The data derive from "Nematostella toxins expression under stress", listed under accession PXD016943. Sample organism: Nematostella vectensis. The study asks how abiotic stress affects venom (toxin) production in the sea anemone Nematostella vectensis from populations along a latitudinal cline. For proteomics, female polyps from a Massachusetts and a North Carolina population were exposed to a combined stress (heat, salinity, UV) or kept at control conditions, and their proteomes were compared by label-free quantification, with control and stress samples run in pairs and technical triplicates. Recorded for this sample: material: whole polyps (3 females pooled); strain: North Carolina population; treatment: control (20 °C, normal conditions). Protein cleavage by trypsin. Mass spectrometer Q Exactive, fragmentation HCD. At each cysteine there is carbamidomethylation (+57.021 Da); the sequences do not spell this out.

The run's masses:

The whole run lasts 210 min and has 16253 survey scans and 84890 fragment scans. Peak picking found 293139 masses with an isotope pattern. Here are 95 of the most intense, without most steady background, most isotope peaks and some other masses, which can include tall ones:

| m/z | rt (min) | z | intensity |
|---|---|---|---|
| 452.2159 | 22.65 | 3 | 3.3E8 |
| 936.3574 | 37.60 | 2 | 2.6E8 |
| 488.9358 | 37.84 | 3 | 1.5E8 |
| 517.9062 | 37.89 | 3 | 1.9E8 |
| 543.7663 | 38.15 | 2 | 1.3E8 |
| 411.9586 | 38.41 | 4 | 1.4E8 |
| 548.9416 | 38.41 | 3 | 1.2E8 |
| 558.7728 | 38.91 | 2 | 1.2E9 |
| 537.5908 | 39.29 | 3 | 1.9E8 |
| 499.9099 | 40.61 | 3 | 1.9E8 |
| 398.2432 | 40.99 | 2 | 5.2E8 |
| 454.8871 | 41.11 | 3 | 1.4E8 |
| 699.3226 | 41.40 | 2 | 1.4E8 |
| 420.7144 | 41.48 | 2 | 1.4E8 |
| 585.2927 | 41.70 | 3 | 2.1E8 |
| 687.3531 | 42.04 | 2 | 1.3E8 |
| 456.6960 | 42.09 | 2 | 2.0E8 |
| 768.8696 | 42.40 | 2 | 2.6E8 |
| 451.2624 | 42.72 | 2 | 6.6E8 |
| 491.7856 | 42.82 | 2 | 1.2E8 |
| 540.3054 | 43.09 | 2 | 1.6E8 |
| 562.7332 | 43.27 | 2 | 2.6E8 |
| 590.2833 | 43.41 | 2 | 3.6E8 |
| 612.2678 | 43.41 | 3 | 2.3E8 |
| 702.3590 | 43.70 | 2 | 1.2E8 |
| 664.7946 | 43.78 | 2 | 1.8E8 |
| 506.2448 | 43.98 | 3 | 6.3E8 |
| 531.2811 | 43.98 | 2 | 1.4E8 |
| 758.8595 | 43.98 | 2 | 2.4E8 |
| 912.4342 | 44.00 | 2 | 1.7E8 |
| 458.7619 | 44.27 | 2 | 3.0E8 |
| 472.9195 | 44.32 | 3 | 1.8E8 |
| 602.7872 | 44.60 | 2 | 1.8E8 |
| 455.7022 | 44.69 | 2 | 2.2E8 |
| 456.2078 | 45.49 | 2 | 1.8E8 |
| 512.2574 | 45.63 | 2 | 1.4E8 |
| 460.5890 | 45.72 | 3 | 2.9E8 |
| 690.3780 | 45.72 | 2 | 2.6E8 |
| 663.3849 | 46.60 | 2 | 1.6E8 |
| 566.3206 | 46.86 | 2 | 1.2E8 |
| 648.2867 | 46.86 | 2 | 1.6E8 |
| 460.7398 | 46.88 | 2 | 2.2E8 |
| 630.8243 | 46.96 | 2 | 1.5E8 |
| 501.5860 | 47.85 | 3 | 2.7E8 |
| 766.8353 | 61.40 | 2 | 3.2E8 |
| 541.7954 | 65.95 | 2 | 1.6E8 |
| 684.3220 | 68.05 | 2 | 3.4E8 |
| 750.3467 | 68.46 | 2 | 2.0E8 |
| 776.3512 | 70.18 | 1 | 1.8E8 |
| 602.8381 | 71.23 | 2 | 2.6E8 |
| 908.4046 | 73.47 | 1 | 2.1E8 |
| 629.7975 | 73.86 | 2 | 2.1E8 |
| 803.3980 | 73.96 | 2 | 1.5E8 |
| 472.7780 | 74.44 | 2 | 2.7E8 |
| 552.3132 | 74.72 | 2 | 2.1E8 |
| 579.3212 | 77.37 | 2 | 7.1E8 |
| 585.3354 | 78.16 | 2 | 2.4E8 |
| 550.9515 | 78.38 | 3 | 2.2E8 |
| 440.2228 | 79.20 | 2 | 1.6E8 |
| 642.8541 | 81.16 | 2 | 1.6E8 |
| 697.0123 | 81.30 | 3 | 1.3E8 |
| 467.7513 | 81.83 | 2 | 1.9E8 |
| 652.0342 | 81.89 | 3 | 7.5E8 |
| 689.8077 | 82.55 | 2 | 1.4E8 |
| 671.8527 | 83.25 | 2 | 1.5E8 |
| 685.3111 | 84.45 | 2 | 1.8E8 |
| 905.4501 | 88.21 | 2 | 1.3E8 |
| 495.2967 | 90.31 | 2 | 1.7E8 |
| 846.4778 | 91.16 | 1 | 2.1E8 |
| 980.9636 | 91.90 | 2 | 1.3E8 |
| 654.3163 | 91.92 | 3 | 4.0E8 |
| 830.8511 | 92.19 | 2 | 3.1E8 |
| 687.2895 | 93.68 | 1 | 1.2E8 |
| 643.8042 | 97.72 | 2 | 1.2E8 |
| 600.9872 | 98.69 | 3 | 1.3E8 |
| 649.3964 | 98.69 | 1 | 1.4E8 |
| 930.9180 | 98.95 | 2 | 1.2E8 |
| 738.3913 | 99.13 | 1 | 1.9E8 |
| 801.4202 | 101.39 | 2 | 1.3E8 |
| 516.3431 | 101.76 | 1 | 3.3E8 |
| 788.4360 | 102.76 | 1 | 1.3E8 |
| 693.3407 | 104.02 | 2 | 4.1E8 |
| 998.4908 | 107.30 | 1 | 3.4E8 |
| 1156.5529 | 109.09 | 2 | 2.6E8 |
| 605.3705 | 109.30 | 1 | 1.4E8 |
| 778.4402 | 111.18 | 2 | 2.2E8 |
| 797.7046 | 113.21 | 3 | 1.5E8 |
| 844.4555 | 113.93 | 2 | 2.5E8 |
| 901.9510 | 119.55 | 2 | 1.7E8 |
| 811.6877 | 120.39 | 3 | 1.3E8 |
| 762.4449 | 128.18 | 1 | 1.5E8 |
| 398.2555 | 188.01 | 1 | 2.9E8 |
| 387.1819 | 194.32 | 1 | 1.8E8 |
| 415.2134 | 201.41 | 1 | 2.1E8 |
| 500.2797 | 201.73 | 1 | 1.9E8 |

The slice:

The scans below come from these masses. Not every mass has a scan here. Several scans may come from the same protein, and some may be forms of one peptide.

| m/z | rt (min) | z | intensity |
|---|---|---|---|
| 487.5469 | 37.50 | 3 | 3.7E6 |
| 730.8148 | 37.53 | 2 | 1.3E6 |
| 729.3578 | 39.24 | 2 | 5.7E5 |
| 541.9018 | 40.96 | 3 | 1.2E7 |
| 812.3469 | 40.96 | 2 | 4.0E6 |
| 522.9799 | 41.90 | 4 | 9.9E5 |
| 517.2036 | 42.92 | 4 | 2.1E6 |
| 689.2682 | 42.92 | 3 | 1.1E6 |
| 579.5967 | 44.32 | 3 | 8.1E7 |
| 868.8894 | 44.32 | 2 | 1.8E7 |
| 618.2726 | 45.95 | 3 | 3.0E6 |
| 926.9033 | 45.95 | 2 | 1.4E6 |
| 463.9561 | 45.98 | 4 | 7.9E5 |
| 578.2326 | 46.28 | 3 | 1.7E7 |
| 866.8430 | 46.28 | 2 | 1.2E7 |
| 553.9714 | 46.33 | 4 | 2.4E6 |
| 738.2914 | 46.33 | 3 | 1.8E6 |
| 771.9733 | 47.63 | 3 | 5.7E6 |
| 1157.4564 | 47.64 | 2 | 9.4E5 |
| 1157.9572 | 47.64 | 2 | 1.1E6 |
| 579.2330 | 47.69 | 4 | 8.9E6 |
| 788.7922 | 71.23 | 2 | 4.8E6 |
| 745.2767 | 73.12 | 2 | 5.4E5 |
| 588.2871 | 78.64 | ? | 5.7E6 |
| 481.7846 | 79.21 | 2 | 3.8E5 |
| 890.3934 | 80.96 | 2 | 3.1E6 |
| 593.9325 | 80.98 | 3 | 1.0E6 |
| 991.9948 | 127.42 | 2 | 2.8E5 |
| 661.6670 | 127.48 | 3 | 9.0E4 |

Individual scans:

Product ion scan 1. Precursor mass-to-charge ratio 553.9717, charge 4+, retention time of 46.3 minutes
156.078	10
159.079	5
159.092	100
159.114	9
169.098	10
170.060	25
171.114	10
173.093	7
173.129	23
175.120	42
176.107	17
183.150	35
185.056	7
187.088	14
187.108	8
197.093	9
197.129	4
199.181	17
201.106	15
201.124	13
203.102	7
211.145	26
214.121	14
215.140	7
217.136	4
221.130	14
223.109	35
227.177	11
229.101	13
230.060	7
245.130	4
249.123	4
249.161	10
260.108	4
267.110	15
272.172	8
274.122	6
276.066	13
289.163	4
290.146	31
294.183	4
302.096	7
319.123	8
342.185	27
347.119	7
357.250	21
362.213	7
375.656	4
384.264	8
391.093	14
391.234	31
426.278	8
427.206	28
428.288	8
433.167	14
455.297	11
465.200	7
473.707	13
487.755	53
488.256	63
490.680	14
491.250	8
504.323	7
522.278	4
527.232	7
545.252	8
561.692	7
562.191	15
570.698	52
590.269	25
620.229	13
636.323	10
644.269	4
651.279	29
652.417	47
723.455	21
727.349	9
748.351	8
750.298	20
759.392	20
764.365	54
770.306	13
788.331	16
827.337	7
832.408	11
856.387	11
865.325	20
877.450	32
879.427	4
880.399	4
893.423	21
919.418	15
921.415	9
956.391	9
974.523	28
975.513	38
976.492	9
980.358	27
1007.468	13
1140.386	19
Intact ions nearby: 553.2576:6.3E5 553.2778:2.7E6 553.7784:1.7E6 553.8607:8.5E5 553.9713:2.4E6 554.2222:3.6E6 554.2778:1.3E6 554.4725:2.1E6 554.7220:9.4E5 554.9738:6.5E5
Proposed peptide: FTEHEGSWVCDDCYHDR 0.99
Protein: LIM zinc-binding domain-containing protein (NEMVEDRAFT_v1g127058, A7SQ31)
Ion assignments:
175.120,y1
290.146,y2
427.206,y3
590.269,y4
750.298,y5
375.656,y5^2
865.325,y6
433.167,y6^2
980.358,y7
490.680,y7^2
1140.386,y8
570.698,y8^2
620.229,y9^2
249.123,b2
644.269,b5
788.331,b7
561.692,y8-H2O^2
562.191,y8-NH3^2
770.306,b7-H2O
956.391,b8-H2O
221.130,a2
391.093,int(CDD)
159.092,immonium W

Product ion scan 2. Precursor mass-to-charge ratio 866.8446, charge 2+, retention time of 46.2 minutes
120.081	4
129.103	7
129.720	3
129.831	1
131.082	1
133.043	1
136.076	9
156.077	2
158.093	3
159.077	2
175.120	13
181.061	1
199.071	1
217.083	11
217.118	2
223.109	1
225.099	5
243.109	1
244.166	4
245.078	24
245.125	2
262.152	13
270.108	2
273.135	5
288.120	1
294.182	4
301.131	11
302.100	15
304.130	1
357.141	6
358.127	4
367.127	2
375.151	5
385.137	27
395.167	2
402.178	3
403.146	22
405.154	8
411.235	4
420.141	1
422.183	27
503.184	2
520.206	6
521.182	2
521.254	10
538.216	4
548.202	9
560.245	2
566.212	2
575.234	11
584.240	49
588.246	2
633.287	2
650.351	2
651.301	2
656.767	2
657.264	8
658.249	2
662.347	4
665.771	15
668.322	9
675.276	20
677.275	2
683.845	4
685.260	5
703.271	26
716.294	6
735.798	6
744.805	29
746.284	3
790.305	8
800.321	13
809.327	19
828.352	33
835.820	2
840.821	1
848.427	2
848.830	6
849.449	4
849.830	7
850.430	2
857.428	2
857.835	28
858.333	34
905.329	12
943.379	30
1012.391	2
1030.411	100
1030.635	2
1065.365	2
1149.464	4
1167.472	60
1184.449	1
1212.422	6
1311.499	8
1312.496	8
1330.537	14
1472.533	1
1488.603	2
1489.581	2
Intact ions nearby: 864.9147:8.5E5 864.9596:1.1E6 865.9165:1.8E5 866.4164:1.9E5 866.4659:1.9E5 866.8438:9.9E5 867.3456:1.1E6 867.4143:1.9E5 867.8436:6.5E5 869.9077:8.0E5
Proposed peptide: DEGTYHSDCFVCSR 0.99
Protein: LIM zinc-binding domain-containing protein (NEMVEDRAFT_v1g127058, A7SQ31)
Ion assignments:
175.120,y1
262.152,y2
422.183,y3
521.254,y4
668.322,y5
828.352,y6
943.379,y7
1030.411,y8
1167.472,y9
584.240,y9^2
1330.537,y10
665.771,y10^2
716.294,y11^2
1488.603,y12
744.805,y12^2
809.327,y13^2
245.078,b2
302.100,b3
403.146,b4
566.212,b5
703.271,b6
790.305,b7
905.329,b8
1065.365,b9
1212.422,b10
1311.499,b11
158.093,y1-NH3
245.125,y2-NH3
405.154,y3-NH3
1149.464,y9-H2O
575.234,y9-H2O^2
656.767,y10-H2O^2
657.264,y10-NH3^2
735.798,y12-H2O^2
800.321,y13-H2O^2
385.137,b4-H2O
548.202,b5-H2O
685.260,b6-H2O
217.083,a2
375.151,a4
538.216,a5
675.276,a6
857.835,prec-H2O^2
858.333,prec-NH3^2
131.082,int(GT-CO)
159.077,int(GT)
225.099,int(HS)
270.108,int(EGT-H2O)
273.135,int(YH-CO)
288.120,int(EGT)
301.131,int(YH)
402.178,int(TYH)
120.081,immonium F
133.043,immonium C(cam)
136.076,immonium Y
1312.496,b11 13C

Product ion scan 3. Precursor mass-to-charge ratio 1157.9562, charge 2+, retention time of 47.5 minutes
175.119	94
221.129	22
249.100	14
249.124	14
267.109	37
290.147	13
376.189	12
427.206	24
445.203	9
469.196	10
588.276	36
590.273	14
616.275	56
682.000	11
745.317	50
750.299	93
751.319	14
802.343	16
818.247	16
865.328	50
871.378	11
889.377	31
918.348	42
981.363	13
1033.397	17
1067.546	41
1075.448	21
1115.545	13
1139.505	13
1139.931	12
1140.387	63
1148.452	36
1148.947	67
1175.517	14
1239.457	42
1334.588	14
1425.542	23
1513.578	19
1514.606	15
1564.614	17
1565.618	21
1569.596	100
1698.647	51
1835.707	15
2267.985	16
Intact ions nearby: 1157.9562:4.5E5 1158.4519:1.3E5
Proposed peptide: TFTEHEGSWVCDDCYHDR via the M+1 peak 0.99
Protein: LIM zinc-binding domain-containing protein (NEMVEDRAFT_v1g127058, A7SQ31)
Ion assignments:
175.119,y1
290.147,y2
427.206,y3
590.273,y4
750.299,y5
865.328,y6
1140.387,y8
1239.457,y9
1425.542,y10
1569.596,y12
1698.647,y13
1835.707,y14
918.348,y14^2
1033.397,y16^2
249.124,b2
616.275,b5
745.317,b6
802.343,b7
889.377,b8
1075.448,b9
1564.614,b13
221.129,a2
588.276,a5
1148.452,prec-H2O^2
1148.947,prec-NH3^2
249.100,int(EH-H2O)
267.109,int(EH)
1565.618,b13 13C

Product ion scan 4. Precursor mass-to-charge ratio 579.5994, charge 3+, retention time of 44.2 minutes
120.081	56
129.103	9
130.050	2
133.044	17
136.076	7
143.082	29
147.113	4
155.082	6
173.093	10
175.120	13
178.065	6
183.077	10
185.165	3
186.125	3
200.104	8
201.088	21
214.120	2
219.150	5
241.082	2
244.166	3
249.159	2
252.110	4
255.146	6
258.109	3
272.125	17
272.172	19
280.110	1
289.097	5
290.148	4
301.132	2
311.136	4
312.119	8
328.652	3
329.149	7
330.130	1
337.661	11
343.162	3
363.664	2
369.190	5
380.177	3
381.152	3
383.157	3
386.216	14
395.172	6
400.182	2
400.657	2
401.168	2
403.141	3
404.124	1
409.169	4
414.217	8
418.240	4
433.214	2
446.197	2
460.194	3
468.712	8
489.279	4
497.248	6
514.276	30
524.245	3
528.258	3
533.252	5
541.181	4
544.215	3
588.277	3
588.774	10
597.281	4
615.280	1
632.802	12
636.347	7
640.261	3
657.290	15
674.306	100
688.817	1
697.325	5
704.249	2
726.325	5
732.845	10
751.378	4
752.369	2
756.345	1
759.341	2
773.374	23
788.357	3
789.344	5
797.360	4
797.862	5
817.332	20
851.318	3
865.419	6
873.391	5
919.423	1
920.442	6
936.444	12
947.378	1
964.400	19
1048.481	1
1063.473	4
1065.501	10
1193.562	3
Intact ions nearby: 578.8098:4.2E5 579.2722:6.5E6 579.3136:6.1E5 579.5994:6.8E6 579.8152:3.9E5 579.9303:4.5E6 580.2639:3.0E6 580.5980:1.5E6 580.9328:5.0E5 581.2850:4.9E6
Proposed peptide: LYHNECFVCQNPR 0.99
Protein: LIM zinc-binding domain-containing protein (NEMVEDRAFT_v1g127058, A7SQ31)
Ion assignments:
175.120,y1
272.172,y2
386.216,y3
514.276,y4
674.306,y5
773.374,y6
920.442,y7
414.217,b3
528.258,b4
817.332,b6
409.169,b6^2
964.400,b7
1063.473,b8
255.146,y2-NH3
369.190,y3-NH3
497.248,y4-NH3
756.345,y6-NH3
400.657,b6-NH3^2
947.378,b7-NH3
249.159,a2
252.110,int(HN)
289.097,int(CQ)
301.132,int(YH)
381.152,int(HNE)
403.141,int(CQN)
404.124,int(NEC)
541.181,int(HNEC)
544.215,int(YHNE)
120.081,immonium F
133.044,immonium C(cam)
136.076,immonium Y

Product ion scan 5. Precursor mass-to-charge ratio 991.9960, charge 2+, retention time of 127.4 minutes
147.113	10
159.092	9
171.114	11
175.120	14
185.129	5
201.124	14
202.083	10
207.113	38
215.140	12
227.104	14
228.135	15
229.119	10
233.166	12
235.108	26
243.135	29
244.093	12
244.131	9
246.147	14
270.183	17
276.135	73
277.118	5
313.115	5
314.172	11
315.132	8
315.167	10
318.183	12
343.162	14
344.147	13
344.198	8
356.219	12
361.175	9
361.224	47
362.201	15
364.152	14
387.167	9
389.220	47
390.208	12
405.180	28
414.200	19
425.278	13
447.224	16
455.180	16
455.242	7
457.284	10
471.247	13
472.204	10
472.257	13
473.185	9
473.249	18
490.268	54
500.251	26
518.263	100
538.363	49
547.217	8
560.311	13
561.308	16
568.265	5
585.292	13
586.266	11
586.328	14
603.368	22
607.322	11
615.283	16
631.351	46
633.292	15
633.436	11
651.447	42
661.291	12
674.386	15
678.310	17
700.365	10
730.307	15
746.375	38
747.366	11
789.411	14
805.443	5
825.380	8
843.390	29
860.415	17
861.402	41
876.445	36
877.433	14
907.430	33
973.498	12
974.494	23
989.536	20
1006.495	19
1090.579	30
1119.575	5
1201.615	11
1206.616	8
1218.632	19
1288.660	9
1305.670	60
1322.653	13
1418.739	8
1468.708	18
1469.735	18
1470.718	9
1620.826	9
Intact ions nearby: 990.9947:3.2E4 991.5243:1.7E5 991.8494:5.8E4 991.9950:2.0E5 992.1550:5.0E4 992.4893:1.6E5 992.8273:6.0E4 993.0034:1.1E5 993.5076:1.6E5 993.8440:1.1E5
Proposed peptide: SFESNLSQTLSDLAQNTK 0.99
Protein: Peroxin-19 (NEMVEDRAFT_v1g243581, A7S8I7)
Ion assignments:
147.113,y1
362.201,y3
490.268,y4
561.308,y5
674.386,y6
789.411,y7
876.445,y8
989.536,y9
1090.579,y10
1218.632,y11
1305.670,y12
1418.739,y13
235.108,b2
364.152,b3
678.310,b6
344.198,y3-H2O
472.257,y4-H2O
1201.615,y11-NH3
1288.660,y12-NH3
547.217,b5-H2O
661.291,b6-NH3
207.113,a2
315.167,int(SNL)

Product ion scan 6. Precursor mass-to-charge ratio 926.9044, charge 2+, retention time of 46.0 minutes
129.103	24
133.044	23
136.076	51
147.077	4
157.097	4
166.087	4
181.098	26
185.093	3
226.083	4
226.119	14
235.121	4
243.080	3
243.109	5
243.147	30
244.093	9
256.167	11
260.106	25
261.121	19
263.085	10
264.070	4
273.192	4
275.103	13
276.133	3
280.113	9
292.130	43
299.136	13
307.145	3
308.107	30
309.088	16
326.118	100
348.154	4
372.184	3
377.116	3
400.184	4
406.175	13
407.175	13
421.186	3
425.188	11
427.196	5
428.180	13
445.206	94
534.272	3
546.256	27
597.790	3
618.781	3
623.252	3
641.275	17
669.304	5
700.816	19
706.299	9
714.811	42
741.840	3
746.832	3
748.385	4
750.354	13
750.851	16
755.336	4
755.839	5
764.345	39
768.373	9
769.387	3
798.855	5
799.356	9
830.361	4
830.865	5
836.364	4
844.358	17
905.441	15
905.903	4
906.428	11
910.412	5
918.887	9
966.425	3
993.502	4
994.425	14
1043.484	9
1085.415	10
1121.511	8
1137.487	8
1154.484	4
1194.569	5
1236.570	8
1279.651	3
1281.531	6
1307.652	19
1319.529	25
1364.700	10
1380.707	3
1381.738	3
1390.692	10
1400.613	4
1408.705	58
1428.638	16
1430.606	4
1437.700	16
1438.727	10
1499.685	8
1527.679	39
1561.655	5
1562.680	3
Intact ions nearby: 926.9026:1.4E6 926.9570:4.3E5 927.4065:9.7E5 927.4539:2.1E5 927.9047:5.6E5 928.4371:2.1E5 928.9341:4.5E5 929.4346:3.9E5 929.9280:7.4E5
Proposed peptide: YQNKPHHSECFVCF 0.99
Protein: LIM zinc-binding domain-containing protein (NEMVEDRAFT_v1g127058, A7SQ31)
Ion assignments:
166.087,y1
326.118,y2
425.188,y3
1085.415,y8
1319.529,y10
1561.655,y12
292.130,b2
406.175,b3
534.272,b4
768.373,b6
905.441,b7
1121.511,b9
1281.531,b10
641.275,b10^2
714.811,b11^2
1527.679,b12
764.345,b12^2
844.358,b13^2
308.107,y2-H2O
407.175,y3-H2O
1430.606,y11-NH3
836.364,y13-H2O^2
275.103,b2-NH3
706.299,b11-NH3^2
755.336,b12-H2O^2
755.839,b12-NH3^2
1499.685,a12
377.116,int(SEC)
133.044,immonium C(cam)
136.076,immonium Y

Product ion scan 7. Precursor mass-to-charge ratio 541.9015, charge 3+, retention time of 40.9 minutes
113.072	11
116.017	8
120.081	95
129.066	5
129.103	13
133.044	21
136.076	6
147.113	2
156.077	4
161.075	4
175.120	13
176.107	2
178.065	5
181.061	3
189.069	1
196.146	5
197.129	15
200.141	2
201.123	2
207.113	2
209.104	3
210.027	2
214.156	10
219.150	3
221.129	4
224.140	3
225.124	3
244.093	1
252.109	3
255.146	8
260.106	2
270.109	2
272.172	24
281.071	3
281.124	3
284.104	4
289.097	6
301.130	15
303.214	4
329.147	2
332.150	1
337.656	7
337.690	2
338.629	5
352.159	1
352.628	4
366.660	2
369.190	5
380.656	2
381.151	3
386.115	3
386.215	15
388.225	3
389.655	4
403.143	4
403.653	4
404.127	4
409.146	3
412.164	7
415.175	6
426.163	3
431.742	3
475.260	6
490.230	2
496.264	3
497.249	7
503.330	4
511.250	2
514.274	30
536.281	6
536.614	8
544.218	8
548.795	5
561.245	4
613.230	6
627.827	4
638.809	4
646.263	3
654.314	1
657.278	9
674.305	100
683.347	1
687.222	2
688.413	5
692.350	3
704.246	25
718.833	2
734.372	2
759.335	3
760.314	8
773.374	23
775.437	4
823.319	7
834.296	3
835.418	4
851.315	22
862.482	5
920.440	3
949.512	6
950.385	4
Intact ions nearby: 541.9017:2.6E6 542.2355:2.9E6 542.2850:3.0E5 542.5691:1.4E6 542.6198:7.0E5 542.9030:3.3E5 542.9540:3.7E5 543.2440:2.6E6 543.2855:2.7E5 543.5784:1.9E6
Against scan 4, this peptide measures about 113.09 Da lighter. The peaks in common include that scan's y1, y2, y3, y4, y5, y6 and y7. Shifted by that mass, divided by the ion's charge: scan 4's b3 to 301.130 (b2 here), b6 to 704.246 (b5 here), b6^2 to 352.628 (b5^2 here), b7 to 851.315 (b6 here), b8 to 950.385 (b7 here).
Proposed peptide: YHNECFVCQNPR 0.99
Protein: LIM zinc-binding domain-containing protein (NEMVEDRAFT_v1g127058, A7SQ31)
Ion assignments:
175.120,y1
272.172,y2
386.215,y3
514.274,y4
674.305,y5
337.656,y5^2
773.374,y6
920.440,y7
301.130,b2
415.175,b3
544.218,b4
704.246,b5
352.628,b5^2
851.315,b6
426.163,b6^2
950.385,b7
255.146,y2-NH3
369.190,y3-NH3
496.264,y4-H2O
497.249,y4-NH3
657.278,y5-NH3
329.147,y5-NH3^2
687.222,b5-NH3
834.296,b6-NH3
823.319,a6
244.093,int(NE)
252.109,int(HN)
260.106,int(VC)
289.097,int(CQ)
381.151,int(HNE)
386.115,int(NEC-H2O)
403.143,int(CQN)
404.127,int(NEC)
120.081,immonium F
133.044,immonium C(cam)
136.076,immonium Y

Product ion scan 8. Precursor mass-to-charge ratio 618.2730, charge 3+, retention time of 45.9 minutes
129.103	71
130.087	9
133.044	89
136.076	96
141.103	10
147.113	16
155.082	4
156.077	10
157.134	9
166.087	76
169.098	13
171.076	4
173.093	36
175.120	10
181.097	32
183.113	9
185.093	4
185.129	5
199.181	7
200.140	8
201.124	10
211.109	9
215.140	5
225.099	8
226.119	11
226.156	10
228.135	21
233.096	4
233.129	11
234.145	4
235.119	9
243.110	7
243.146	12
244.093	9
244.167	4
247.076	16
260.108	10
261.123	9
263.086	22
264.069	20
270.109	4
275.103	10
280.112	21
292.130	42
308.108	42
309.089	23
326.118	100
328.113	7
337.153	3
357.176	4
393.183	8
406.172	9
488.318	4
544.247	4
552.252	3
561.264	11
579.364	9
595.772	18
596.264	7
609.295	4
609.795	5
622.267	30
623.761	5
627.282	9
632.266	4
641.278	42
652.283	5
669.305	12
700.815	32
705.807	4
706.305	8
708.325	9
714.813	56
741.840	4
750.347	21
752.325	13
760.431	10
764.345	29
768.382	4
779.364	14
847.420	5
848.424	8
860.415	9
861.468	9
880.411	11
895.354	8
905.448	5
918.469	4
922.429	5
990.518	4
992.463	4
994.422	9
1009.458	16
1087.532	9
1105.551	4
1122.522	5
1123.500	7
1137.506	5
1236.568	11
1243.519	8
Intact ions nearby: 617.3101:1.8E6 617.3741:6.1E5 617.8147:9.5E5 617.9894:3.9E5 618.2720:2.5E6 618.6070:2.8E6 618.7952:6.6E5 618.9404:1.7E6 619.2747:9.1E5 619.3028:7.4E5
Same neutral mass as scan 6, at another charge and at about the same time. The peaks in common include scan 6's b3, b6, b7, b10^2, b11^2, b12^2, y1 and y2.
Proposed peptide: YQNKPHHSECFVCF 0.99
Protein: LIM zinc-binding domain-containing protein (NEMVEDRAFT_v1g127058, A7SQ31)
Ion assignments:
166.087,y1
326.118,y2
292.130,b2
406.172,b3
768.382,b6
905.448,b7
561.264,b9^2
641.278,b10^2
714.813,b11^2
764.345,b12^2
308.108,y2-H2O
275.103,b2-NH3
552.252,b9-H2O^2
632.266,b10-H2O^2
705.807,b11-H2O^2
706.305,b11-NH3^2
133.044,immonium C(cam)
136.076,immonium Y

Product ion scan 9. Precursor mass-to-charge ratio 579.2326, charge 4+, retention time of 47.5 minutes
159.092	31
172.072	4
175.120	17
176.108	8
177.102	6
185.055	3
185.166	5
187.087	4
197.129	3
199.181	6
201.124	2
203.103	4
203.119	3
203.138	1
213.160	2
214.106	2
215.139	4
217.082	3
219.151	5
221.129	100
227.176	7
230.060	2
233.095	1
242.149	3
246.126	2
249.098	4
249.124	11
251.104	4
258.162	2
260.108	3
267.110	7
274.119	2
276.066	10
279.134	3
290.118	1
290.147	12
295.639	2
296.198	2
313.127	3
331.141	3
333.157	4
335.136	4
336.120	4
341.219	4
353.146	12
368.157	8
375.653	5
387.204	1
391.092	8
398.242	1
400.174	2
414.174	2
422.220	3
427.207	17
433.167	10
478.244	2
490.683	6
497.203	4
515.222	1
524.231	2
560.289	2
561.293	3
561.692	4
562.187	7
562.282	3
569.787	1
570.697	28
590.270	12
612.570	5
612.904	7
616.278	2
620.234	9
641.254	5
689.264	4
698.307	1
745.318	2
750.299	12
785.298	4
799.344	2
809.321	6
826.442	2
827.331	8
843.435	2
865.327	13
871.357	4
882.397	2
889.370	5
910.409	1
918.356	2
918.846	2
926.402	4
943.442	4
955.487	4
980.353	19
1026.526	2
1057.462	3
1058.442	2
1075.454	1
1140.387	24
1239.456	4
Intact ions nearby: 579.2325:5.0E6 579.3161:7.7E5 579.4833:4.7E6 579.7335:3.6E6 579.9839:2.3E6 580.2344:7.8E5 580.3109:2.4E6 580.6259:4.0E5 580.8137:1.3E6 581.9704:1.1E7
Against scan 1, the neutral mass is about 101.04 Da heavier. The peaks in common include scan 1's y5^2, y6, y6^2, y7, y7^2, y8, y8^2 and y9^2. Shifted by that mass: that scan's b5 to 745.318 (b6 here), b7 to 889.370 (b8 here).
Proposed peptide: TFTEHEGSWVCDDCYHDR 0.99
Protein: LIM zinc-binding domain-containing protein (NEMVEDRAFT_v1g127058, A7SQ31)
Ion assignments:
175.120,y1
290.147,y2
427.207,y3
214.106,y3^2
590.270,y4
295.639,y4^2
750.299,y5
375.653,y5^2
865.327,y6
433.167,y6^2
980.353,y7
490.683,y7^2
1140.387,y8
570.697,y8^2
1239.456,y9
620.234,y9^2
785.298,y12^2
918.356,y14^2
612.570,y14^3
689.264,y16^3
249.124,b2
616.278,b5
745.318,b6
889.370,b8
1075.454,b9
561.692,y8-H2O^2
562.187,y8-NH3^2
871.357,b8-H2O
221.129,a2
246.126,int(SW-CO)
249.098,int(EH-H2O)
260.108,int(VC)
267.110,int(EH)
274.119,int(SW)
276.066,int(CD)
331.141,int(GSW)
368.157,int(TEH)
391.092,int(CDD)
497.203,int(TEHE)
159.092,immonium W
612.904,y14^3 13C

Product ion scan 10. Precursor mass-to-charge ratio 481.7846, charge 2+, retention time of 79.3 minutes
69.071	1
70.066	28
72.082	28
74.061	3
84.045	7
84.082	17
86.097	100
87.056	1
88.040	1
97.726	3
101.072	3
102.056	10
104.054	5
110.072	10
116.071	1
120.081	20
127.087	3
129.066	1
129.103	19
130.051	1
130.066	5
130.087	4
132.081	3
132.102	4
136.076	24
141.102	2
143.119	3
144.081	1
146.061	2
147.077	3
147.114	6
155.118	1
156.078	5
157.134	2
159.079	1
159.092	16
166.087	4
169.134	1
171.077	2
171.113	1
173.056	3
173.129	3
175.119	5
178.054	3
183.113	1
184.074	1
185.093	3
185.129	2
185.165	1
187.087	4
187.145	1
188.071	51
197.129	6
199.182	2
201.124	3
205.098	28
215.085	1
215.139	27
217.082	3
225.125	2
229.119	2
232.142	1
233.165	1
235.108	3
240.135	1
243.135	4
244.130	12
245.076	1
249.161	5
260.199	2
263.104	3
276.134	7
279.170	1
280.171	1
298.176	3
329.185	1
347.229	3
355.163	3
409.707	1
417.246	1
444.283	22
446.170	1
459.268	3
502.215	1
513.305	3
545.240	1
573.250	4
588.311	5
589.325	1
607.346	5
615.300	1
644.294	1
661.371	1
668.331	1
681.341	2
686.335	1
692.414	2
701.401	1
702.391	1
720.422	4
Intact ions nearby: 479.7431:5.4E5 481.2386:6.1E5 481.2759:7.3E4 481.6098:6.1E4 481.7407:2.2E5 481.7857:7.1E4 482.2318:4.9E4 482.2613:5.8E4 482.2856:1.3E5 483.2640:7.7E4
Proposed peptide: EILYPSLK 0.99
Protein: Peroxin-19 (NEMVEDRAFT_v1g243581, A7S8I7)
Ion assignments:
147.114,y1
260.199,y2
347.229,y3
444.283,y4
607.346,y5
720.422,y6
243.135,b2
129.103,y1-H2O
130.087,y1-NH3
225.125,b2-H2O
102.056,a1
215.139,a2
298.176,int(PSL)
70.066,immonium P
84.045,immonium E-H2O
84.082,immonium K-NH3
86.097,immonium L/I
136.076,immonium Y

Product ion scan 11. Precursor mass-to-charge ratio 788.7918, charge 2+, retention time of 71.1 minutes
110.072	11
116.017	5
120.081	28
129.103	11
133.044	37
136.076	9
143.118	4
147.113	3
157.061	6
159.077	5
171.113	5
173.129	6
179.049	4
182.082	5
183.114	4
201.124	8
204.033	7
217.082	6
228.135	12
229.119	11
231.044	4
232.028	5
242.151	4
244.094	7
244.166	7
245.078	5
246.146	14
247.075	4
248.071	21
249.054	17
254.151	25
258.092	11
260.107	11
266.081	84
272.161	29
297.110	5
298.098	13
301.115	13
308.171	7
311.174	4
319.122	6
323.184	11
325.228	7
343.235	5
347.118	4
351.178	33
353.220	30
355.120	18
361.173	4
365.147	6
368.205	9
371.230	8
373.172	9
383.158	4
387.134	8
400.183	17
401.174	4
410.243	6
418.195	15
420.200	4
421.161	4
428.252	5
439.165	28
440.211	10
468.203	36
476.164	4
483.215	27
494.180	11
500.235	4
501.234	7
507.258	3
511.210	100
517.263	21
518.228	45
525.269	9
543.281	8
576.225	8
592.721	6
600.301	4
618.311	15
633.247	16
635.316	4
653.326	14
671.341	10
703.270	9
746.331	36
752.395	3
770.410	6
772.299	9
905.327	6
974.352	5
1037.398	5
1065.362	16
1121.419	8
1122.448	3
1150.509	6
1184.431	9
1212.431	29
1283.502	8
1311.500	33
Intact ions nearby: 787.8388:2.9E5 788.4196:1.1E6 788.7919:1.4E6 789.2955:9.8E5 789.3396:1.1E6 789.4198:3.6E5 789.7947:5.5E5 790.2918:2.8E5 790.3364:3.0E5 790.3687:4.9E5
Compared with scan 2, this peptide measures about 156.11 Da lighter. The peaks in common include that scan's b2, b6, b8, b9, b10 and b11. Shifted by that mass: scan 2's y3 to 266.081 (y2 here), y4 to 365.147 (y3 here).
Proposed peptide: DEGTYHSDCFVCS 0.99
Protein: LIM zinc-binding domain-containing protein (NEMVEDRAFT_v1g127058, A7SQ31)
Ion assignments:
266.081,y2
365.147,y3
245.078,b2
703.270,b6
905.327,b8
1065.362,b9
1212.431,b10
1311.500,b11
248.071,y2-H2O
772.299,b7-H2O
217.082,a2
1184.431,a10
1283.502,a11
110.072,immonium H
120.081,immonium F
133.044,immonium C(cam)
136.076,immonium Y

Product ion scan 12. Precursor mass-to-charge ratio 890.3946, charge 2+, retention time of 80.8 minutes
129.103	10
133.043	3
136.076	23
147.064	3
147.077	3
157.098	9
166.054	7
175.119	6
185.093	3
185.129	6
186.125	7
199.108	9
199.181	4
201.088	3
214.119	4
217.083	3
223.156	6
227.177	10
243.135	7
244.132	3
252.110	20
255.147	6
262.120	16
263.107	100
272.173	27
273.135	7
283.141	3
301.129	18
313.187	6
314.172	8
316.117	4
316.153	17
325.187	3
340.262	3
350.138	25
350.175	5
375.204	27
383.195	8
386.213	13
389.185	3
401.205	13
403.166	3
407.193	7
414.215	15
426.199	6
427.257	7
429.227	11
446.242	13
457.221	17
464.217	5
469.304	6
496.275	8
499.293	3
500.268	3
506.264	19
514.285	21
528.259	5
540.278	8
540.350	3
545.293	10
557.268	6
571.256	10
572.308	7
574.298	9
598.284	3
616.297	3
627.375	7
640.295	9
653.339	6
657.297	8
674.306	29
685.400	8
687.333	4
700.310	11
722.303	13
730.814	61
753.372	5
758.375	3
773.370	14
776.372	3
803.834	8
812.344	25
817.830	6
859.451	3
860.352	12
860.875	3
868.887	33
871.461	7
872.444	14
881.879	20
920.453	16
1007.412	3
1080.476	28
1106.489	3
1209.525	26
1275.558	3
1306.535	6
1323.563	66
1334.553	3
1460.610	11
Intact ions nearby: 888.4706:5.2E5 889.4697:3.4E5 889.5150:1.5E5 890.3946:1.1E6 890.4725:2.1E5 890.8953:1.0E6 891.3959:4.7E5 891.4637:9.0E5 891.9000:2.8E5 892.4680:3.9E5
Against scan 4, the neutral mass is about 43.00 Da heavier. Recurring here: scan 4's y1, y2, y3, y5, y6 and y7. Moved by the same mass: that scan's b3 to 457.221, b4 to 571.256, b7 to 1007.412, b8 to 1106.489.
Proposed peptide: (+43.01)-LYHNECFVCQNPR 0.90
Protein: LIM zinc-binding domain-containing protein (NEMVEDRAFT_v1g127058, A7SQ31)
Ion assignments:
175.119,y1
272.173,y2
386.213,y3
674.306,y5
773.370,y6
920.453,y7
1080.476,y8
1209.525,y9
1323.563,y10
1460.610,y11
730.814,y11^2
812.344,y12^2
157.098,b1
457.221,b3
571.256,b4
700.310,b5
860.352,b6
1007.412,b7
1106.489,b8
255.147,y2-NH3
1306.535,y10-NH3
722.303,y11-NH3^2
803.834,y12-NH3^2
129.103,a1
429.227,a3
881.879,prec-NH3^2
252.110,int(HN)
273.135,int(YH-CO)
301.129,int(YH)
133.043,immonium C(cam)
136.076,immonium Y

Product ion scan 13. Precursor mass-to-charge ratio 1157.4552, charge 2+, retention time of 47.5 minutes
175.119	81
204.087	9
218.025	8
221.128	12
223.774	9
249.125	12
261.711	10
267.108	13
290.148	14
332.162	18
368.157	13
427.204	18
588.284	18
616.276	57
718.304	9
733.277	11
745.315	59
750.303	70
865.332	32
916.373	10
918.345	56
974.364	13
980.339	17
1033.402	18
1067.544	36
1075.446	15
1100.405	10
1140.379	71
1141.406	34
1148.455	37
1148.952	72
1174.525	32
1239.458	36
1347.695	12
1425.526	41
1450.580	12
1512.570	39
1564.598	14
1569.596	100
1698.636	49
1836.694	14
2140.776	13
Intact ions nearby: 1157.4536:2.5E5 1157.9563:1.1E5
The same neutral mass as scan 9, in a different charge state and at about the same time. The peaks in common include scan 9's y2, y3, y5, y6, y7, y8, y9 and y14^2.
Proposed peptide: TFTEHEGSWVCDDCYHDR 0.99
Protein: LIM zinc-binding domain-containing protein (NEMVEDRAFT_v1g127058, A7SQ31)
Ion assignments:
175.119,y1
290.148,y2
427.204,y3
750.303,y5
865.332,y6
980.339,y7
1140.379,y8
1239.458,y9
1425.526,y10
1512.570,y11
1569.596,y12
1698.636,y13
918.345,y14^2
1033.402,y16^2
249.125,b2
616.276,b5
745.315,b6
1075.446,b9
1174.525,b10
1564.598,b13
733.277,y5-NH3
974.364,y15-NH3^2
332.162,b3-H2O
221.128,a2
588.284,a5
1148.455,prec-H2O^2
1148.952,prec-NH3^2
267.108,int(EH)
368.157,int(TEH)

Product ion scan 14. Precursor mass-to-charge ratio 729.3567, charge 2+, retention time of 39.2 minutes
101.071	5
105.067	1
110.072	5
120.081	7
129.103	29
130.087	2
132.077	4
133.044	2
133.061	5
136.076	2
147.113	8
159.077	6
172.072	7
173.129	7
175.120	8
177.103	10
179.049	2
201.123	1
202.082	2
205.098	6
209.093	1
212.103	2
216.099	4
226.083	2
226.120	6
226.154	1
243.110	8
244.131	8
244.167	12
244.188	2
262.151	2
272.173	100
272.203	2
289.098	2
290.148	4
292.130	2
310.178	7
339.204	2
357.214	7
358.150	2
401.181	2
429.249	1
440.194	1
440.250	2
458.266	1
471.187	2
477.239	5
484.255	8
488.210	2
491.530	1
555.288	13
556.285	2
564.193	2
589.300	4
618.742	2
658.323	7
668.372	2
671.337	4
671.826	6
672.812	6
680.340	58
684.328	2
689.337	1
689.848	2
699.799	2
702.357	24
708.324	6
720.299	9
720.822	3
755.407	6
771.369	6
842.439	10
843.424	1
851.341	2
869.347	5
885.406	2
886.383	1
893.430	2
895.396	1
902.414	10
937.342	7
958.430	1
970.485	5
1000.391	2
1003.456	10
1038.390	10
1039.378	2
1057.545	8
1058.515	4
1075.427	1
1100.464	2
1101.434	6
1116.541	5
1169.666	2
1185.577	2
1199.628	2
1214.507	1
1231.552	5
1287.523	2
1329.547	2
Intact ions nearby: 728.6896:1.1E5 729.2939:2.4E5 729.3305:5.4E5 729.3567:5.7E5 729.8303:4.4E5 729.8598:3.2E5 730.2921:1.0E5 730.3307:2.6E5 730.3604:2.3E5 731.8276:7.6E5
Proposed peptide: SANQSQSSIAPDPR 0.99
Protein: Peroxin-19 (NEMVEDRAFT_v1g243581, A7S8I7)
Ion assignments:
175.120,y1
272.173,y2
484.255,y4
555.288,y5
668.372,y6
755.407,y7
842.439,y8
970.485,y9
1057.545,y10
1185.577,y11
159.077,b2
401.181,b4
488.210,b5
477.239,y9-NH3^2
471.187,b5-NH3
885.406,b9-H2O
886.383,b9-NH3
101.071,immonium Q

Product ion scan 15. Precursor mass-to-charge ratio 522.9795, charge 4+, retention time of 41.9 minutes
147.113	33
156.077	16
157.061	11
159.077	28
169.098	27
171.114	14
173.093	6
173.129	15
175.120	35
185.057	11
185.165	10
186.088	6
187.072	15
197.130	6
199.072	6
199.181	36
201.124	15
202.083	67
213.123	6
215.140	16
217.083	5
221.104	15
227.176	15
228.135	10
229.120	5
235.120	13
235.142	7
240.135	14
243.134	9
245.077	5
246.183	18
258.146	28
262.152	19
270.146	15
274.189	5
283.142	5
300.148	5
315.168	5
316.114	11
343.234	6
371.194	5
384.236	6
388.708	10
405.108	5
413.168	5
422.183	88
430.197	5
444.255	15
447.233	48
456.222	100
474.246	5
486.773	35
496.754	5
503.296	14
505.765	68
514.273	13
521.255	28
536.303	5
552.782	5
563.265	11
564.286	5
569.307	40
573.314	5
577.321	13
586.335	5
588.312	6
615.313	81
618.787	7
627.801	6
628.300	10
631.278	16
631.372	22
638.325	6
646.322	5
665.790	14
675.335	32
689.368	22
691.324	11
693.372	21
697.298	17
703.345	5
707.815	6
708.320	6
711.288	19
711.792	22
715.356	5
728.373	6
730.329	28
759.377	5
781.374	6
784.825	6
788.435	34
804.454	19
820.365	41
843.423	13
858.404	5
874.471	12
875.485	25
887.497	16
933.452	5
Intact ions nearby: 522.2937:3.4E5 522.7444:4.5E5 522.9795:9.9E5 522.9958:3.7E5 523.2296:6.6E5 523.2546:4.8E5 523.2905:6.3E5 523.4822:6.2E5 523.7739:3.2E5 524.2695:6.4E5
Relative to scan 2, this peptide measures about 356.21 Da heavier. The peaks in common include that scan's y1, y2, y3 and y4.
Proposed peptide: VTRDEGTYHSDCFVCSR 0.85
Protein: LIM zinc-binding domain-containing protein (NEMVEDRAFT_v1g127058, A7SQ31)
Ion assignments:
175.120,y1
262.152,y2
422.183,y3
521.255,y4
201.124,b2
631.278,b11^2
711.288,b12^2
784.825,b13^2
173.129,a2
711.792,b12^2 13C

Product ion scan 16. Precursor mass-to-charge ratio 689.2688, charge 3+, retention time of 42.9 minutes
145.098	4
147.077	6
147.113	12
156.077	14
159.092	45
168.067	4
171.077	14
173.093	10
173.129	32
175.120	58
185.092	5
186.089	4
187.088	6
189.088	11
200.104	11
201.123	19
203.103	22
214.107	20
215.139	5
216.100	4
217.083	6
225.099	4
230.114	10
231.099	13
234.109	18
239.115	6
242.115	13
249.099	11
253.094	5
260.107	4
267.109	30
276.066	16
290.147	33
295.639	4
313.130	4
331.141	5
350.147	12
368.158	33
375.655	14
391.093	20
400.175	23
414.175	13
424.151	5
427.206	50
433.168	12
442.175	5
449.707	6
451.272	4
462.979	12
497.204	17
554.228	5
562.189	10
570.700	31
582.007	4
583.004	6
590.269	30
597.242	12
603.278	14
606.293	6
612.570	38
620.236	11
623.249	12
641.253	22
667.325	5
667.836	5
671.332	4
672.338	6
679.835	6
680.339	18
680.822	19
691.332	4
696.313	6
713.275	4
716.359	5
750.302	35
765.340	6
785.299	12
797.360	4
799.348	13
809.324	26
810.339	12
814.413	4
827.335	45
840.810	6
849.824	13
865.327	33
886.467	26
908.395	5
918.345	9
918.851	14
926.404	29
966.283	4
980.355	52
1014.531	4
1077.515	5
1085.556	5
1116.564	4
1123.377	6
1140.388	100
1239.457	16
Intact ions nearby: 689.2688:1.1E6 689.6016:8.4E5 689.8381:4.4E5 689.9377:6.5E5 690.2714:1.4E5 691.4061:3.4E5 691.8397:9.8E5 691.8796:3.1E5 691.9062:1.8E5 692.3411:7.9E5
Relative to scan 1, the neutral mass is about 147.07 Da lighter. Shared peaks include that scan's y5, y5^2, y6, y6^2, y7, y8, y8^2 and y9^2. Shifted by that mass: that scan's b5 to 497.204 (b4 here), b7 to 641.253 (b6 here).
Proposed peptide: TEHEGSWVCDDCYHDR 0.99
Protein: LIM zinc-binding domain-containing protein (NEMVEDRAFT_v1g127058, A7SQ31)
Ion assignments:
175.120,y1
290.147,y2
427.206,y3
214.107,y3^2
590.269,y4
295.639,y4^2
750.302,y5
375.655,y5^2
865.327,y6
433.168,y6^2
980.355,y7
1140.388,y8
570.700,y8^2
1239.457,y9
620.236,y9^2
713.275,y10^2
785.299,y12^2
849.824,y13^2
918.345,y14^2
612.570,y14^3
231.099,b2
368.158,b3
497.204,b4
554.228,b5
641.253,b6
827.335,b7
414.175,b7^2
926.404,b8
562.189,y8-NH3^2
840.810,y13-H2O^2
350.147,b3-H2O
623.249,b6-H2O
809.324,b7-H2O
908.395,b8-H2O
203.103,a2
225.099,int(HD-CO)
239.115,int(EH-CO)
249.099,int(EH-H2O)
253.094,int(HD)
260.107,int(VC)
267.109,int(EH)
276.066,int(CD)
313.130,int(GSW-H2O)
331.141,int(GSW)
391.093,int(CDD)
159.092,immonium W
918.851,y14^2 13C

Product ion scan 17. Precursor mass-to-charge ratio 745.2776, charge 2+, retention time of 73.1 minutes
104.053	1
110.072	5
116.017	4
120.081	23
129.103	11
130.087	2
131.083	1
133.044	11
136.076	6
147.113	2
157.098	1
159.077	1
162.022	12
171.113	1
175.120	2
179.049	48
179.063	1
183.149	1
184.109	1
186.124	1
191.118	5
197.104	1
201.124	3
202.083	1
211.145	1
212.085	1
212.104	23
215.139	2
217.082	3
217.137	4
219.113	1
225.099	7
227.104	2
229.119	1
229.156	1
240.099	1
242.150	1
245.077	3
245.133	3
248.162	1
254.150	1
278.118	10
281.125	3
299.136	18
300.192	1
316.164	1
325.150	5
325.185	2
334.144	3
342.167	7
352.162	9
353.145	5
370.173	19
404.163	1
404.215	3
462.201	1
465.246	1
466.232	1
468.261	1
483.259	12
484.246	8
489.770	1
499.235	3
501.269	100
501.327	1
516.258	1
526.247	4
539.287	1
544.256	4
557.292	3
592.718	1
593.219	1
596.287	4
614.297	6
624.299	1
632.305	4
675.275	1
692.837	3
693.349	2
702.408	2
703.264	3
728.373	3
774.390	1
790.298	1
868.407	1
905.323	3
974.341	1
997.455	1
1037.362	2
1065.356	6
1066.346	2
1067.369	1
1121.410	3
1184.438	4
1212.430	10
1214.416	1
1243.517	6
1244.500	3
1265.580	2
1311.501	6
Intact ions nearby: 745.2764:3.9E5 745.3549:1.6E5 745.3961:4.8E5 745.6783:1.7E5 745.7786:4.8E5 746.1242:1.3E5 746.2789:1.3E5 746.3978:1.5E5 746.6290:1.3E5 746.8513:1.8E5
Compared with scan 11, this peptide measures about 87.03 Da lighter. Shared peaks include scan 11's b2, b6, b8, b9, b10 and b11. Moved by the same mass: scan 11's y2 to 179.049 (y1 here), y3 to 278.118 (y2 here).
Proposed peptide: DEGTYHSDCFVC 0.99
Protein: LIM zinc-binding domain-containing protein (NEMVEDRAFT_v1g127058, A7SQ31)
Ion assignments:
179.049,y1
278.118,y2
245.077,b2
703.264,b6
790.298,b7
905.323,b8
1065.356,b9
1212.430,b10
1311.501,b11
217.082,a2
675.275,a6
1037.362,a9
1184.438,a10
110.072,immonium H
120.081,immonium F
133.044,immonium C(cam)
136.076,immonium Y

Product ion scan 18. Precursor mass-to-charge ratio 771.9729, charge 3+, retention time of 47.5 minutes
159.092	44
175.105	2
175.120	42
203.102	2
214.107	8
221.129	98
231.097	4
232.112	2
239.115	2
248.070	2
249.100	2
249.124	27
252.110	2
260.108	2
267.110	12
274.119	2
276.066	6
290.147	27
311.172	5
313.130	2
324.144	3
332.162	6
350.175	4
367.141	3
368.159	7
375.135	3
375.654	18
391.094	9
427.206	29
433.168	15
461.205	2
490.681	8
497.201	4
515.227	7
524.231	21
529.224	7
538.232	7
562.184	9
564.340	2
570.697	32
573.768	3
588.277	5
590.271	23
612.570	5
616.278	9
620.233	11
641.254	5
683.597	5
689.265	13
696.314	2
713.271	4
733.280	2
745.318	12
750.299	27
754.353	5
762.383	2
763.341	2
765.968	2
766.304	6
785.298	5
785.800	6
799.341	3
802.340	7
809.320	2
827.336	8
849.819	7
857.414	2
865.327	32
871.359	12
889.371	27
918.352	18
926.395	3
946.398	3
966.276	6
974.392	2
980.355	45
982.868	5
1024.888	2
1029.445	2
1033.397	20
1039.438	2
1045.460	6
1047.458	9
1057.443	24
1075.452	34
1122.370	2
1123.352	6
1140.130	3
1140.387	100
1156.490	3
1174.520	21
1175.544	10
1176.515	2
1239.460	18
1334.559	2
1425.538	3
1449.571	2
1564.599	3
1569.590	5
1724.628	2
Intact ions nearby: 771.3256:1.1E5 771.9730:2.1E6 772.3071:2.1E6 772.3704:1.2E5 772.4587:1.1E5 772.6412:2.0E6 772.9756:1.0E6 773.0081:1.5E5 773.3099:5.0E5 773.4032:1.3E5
The same neutral mass as scan 13, in a different charge state and at about the same time. The peaks in common include scan 13's y6, y7, y8, y9, y10, y12, y14^2 and y16^2.
Proposed peptide: TFTEHEGSWVCDDCYHDR 0.99
Protein: LIM zinc-binding domain-containing protein (NEMVEDRAFT_v1g127058, A7SQ31)
Ion assignments:
175.120,y1
290.147,y2
427.206,y3
214.107,y3^2
590.271,y4
750.299,y5
375.654,y5^2
865.327,y6
433.168,y6^2
980.355,y7
490.681,y7^2
1140.387,y8
570.697,y8^2
1239.460,y9
620.233,y9^2
1425.538,y10
713.271,y10^2
1569.590,y12
785.298,y12^2
849.819,y13^2
918.352,y14^2
982.868,y15^2
1033.397,y16^2
689.265,y16^3
249.124,b2
350.175,b3
616.278,b5
745.318,b6
802.340,b7
889.371,b8
1075.452,b9
538.232,b9^2
1174.520,b10
1334.559,b11
1449.571,b12
1564.599,b13
1724.628,b14
733.280,y5-NH3
367.141,y5-NH3^2
1122.370,y8-H2O
1123.352,y8-NH3
562.184,y8-NH3^2
1024.888,y16-NH3^2
332.162,b3-H2O
461.205,b4-H2O
871.359,b8-H2O
1057.443,b9-H2O
529.224,b9-H2O^2
221.129,a2
588.277,a5
1047.458,a9
765.968,prec-H2O^3
203.102,int(TE-CO)
231.097,int(TE)
232.112,int(VC-CO)
239.115,int(EH-CO)
248.070,int(CD-CO)
249.100,int(EH-H2O)
260.108,int(VC)
267.110,int(EH)
274.119,int(SW)
276.066,int(CD)
368.159,int(TEH)
375.135,int(VCD)
391.094,int(CDD)
497.201,int(TEHE)
515.227,int(FTEH)
159.092,immonium W
766.304,prec-H2O^3 13C
785.800,y12^2 13C

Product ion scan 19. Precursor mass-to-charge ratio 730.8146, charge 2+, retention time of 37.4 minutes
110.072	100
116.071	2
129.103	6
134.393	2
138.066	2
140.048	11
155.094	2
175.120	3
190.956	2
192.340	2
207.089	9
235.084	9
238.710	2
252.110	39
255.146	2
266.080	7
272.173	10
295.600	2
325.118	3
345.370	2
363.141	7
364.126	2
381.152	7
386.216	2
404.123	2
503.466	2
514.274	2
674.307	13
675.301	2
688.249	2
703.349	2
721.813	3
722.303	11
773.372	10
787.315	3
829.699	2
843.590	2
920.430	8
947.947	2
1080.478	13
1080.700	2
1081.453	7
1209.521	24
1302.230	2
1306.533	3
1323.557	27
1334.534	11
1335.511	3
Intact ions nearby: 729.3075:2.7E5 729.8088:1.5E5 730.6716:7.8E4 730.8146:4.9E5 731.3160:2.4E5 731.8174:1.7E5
Relative to scan 7, the neutral mass is about 163.07 Da lighter. The peaks in common include that scan's y1, y2, y3, y4, y5, y6 and y7. Moved by the same mass: that scan's b3 to 252.110 (b2 here), b4 to 381.152 (b3 here), b6 to 688.249 (b5 here), b7 to 787.315 (b6 here).
Proposed peptide: HNECFVCQNPR 0.99
Protein: LIM zinc-binding domain-containing protein (NEMVEDRAFT_v1g127058, A7SQ31)
Ion assignments:
175.120,y1
272.173,y2
386.216,y3
514.274,y4
674.307,y5
773.372,y6
920.430,y7
1080.478,y8
1209.521,y9
1323.557,y10
252.110,b2
381.152,b3
688.249,b5
787.315,b6
255.146,y2-NH3
1306.533,y10-NH3
235.084,b2-NH3
363.141,b3-H2O
364.126,b3-NH3
721.813,prec-H2O^2
722.303,prec-NH3^2
404.123,int(NEC)
110.072,immonium H

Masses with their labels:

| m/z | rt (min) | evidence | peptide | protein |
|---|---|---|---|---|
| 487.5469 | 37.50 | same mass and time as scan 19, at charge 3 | HNECFVCQNPR | LIM zinc-binding domain-containing protein (A7SQ31) |
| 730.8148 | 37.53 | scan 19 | HNECFVCQNPR | LIM zinc-binding domain-containing protein (A7SQ31) |
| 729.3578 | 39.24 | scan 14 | SANQSQSSIAPDPR | Peroxin-19 (A7S8I7) |
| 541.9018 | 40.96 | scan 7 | YHNECFVCQNPR | LIM zinc-binding domain-containing protein (A7SQ31) |
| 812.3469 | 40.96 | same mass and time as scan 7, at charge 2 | YHNECFVCQNPR | LIM zinc-binding domain-containing protein (A7SQ31) |
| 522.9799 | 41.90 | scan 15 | VTRDEGTYHSDCFVCSR | LIM zinc-binding domain-containing protein (A7SQ31) |
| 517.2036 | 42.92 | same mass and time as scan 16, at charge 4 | TEHEGSWVCDDCYHDR | LIM zinc-binding domain-containing protein (A7SQ31) |
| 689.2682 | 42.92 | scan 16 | TEHEGSWVCDDCYHDR | LIM zinc-binding domain-containing protein (A7SQ31) |
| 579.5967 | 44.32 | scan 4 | LYHNECFVCQNPR | LIM zinc-binding domain-containing protein (A7SQ31) |
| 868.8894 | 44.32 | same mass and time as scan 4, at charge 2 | LYHNECFVCQNPR | LIM zinc-binding domain-containing protein (A7SQ31) |
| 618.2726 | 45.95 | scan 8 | YQNKPHHSECFVCF | LIM zinc-binding domain-containing protein (A7SQ31) |
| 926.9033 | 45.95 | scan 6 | YQNKPHHSECFVCF | LIM zinc-binding domain-containing protein (A7SQ31) |
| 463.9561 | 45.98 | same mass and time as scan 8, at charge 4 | YQNKPHHSECFVCF | LIM zinc-binding domain-containing protein (A7SQ31) |
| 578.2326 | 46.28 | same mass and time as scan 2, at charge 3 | DEGTYHSDCFVCSR | LIM zinc-binding domain-containing protein (A7SQ31) |
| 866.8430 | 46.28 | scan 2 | DEGTYHSDCFVCSR | LIM zinc-binding domain-containing protein (A7SQ31) |
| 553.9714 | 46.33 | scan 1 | FTEHEGSWVCDDCYHDR | LIM zinc-binding domain-containing protein (A7SQ31) |
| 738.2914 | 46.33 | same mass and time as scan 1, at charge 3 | FTEHEGSWVCDDCYHDR | LIM zinc-binding domain-containing protein (A7SQ31) |
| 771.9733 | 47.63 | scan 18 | TFTEHEGSWVCDDCYHDR | LIM zinc-binding domain-containing protein (A7SQ31) |
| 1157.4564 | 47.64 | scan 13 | TFTEHEGSWVCDDCYHDR | LIM zinc-binding domain-containing protein (A7SQ31) |
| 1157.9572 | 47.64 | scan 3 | TFTEHEGSWVCDDCYHDR via the M+1 peak | LIM zinc-binding domain-containing protein (A7SQ31) |
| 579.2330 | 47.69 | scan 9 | TFTEHEGSWVCDDCYHDR | LIM zinc-binding domain-containing protein (A7SQ31) |
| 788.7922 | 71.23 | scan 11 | DEGTYHSDCFVCS | LIM zinc-binding domain-containing protein (A7SQ31) |
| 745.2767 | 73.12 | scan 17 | DEGTYHSDCFVC | LIM zinc-binding domain-containing protein (A7SQ31) |
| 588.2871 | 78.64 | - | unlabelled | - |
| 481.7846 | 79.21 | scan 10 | EILYPSLK | Peroxin-19 (A7S8I7) |
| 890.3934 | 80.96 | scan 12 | (+43.01)-LYHNECFVCQNPR | LIM zinc-binding domain-containing protein (A7SQ31) |
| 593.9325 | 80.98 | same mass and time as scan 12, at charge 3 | (+43.01)-LYHNECFVCQNPR | LIM zinc-binding domain-containing protein (A7SQ31) |
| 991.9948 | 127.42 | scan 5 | SFESNLSQTLSDLAQNTK | Peroxin-19 (A7S8I7) |
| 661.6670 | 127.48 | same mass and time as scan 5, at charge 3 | SFESNLSQTLSDLAQNTK | Peroxin-19 (A7S8I7) |

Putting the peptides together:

- Scans 1, 2, 3, 4, 6, 7, 8, 9, 11, 12, 13, 15, 16, 17, 18 and 19: 11 peptides of LIM zinc-binding domain-containing protein (NEMVEDRAFT_v1g127058, A7SQ31). These scans cover residues 3-16, 62-78, 87-104 and 129-141 of its 165 residues.
- Scans 5, 10 and 14: 3 peptides of Peroxin-19 (NEMVEDRAFT_v1g243581, A7S8I7). These scans cover residues 38-51, 131-148 and 193-200 of its 307 residues.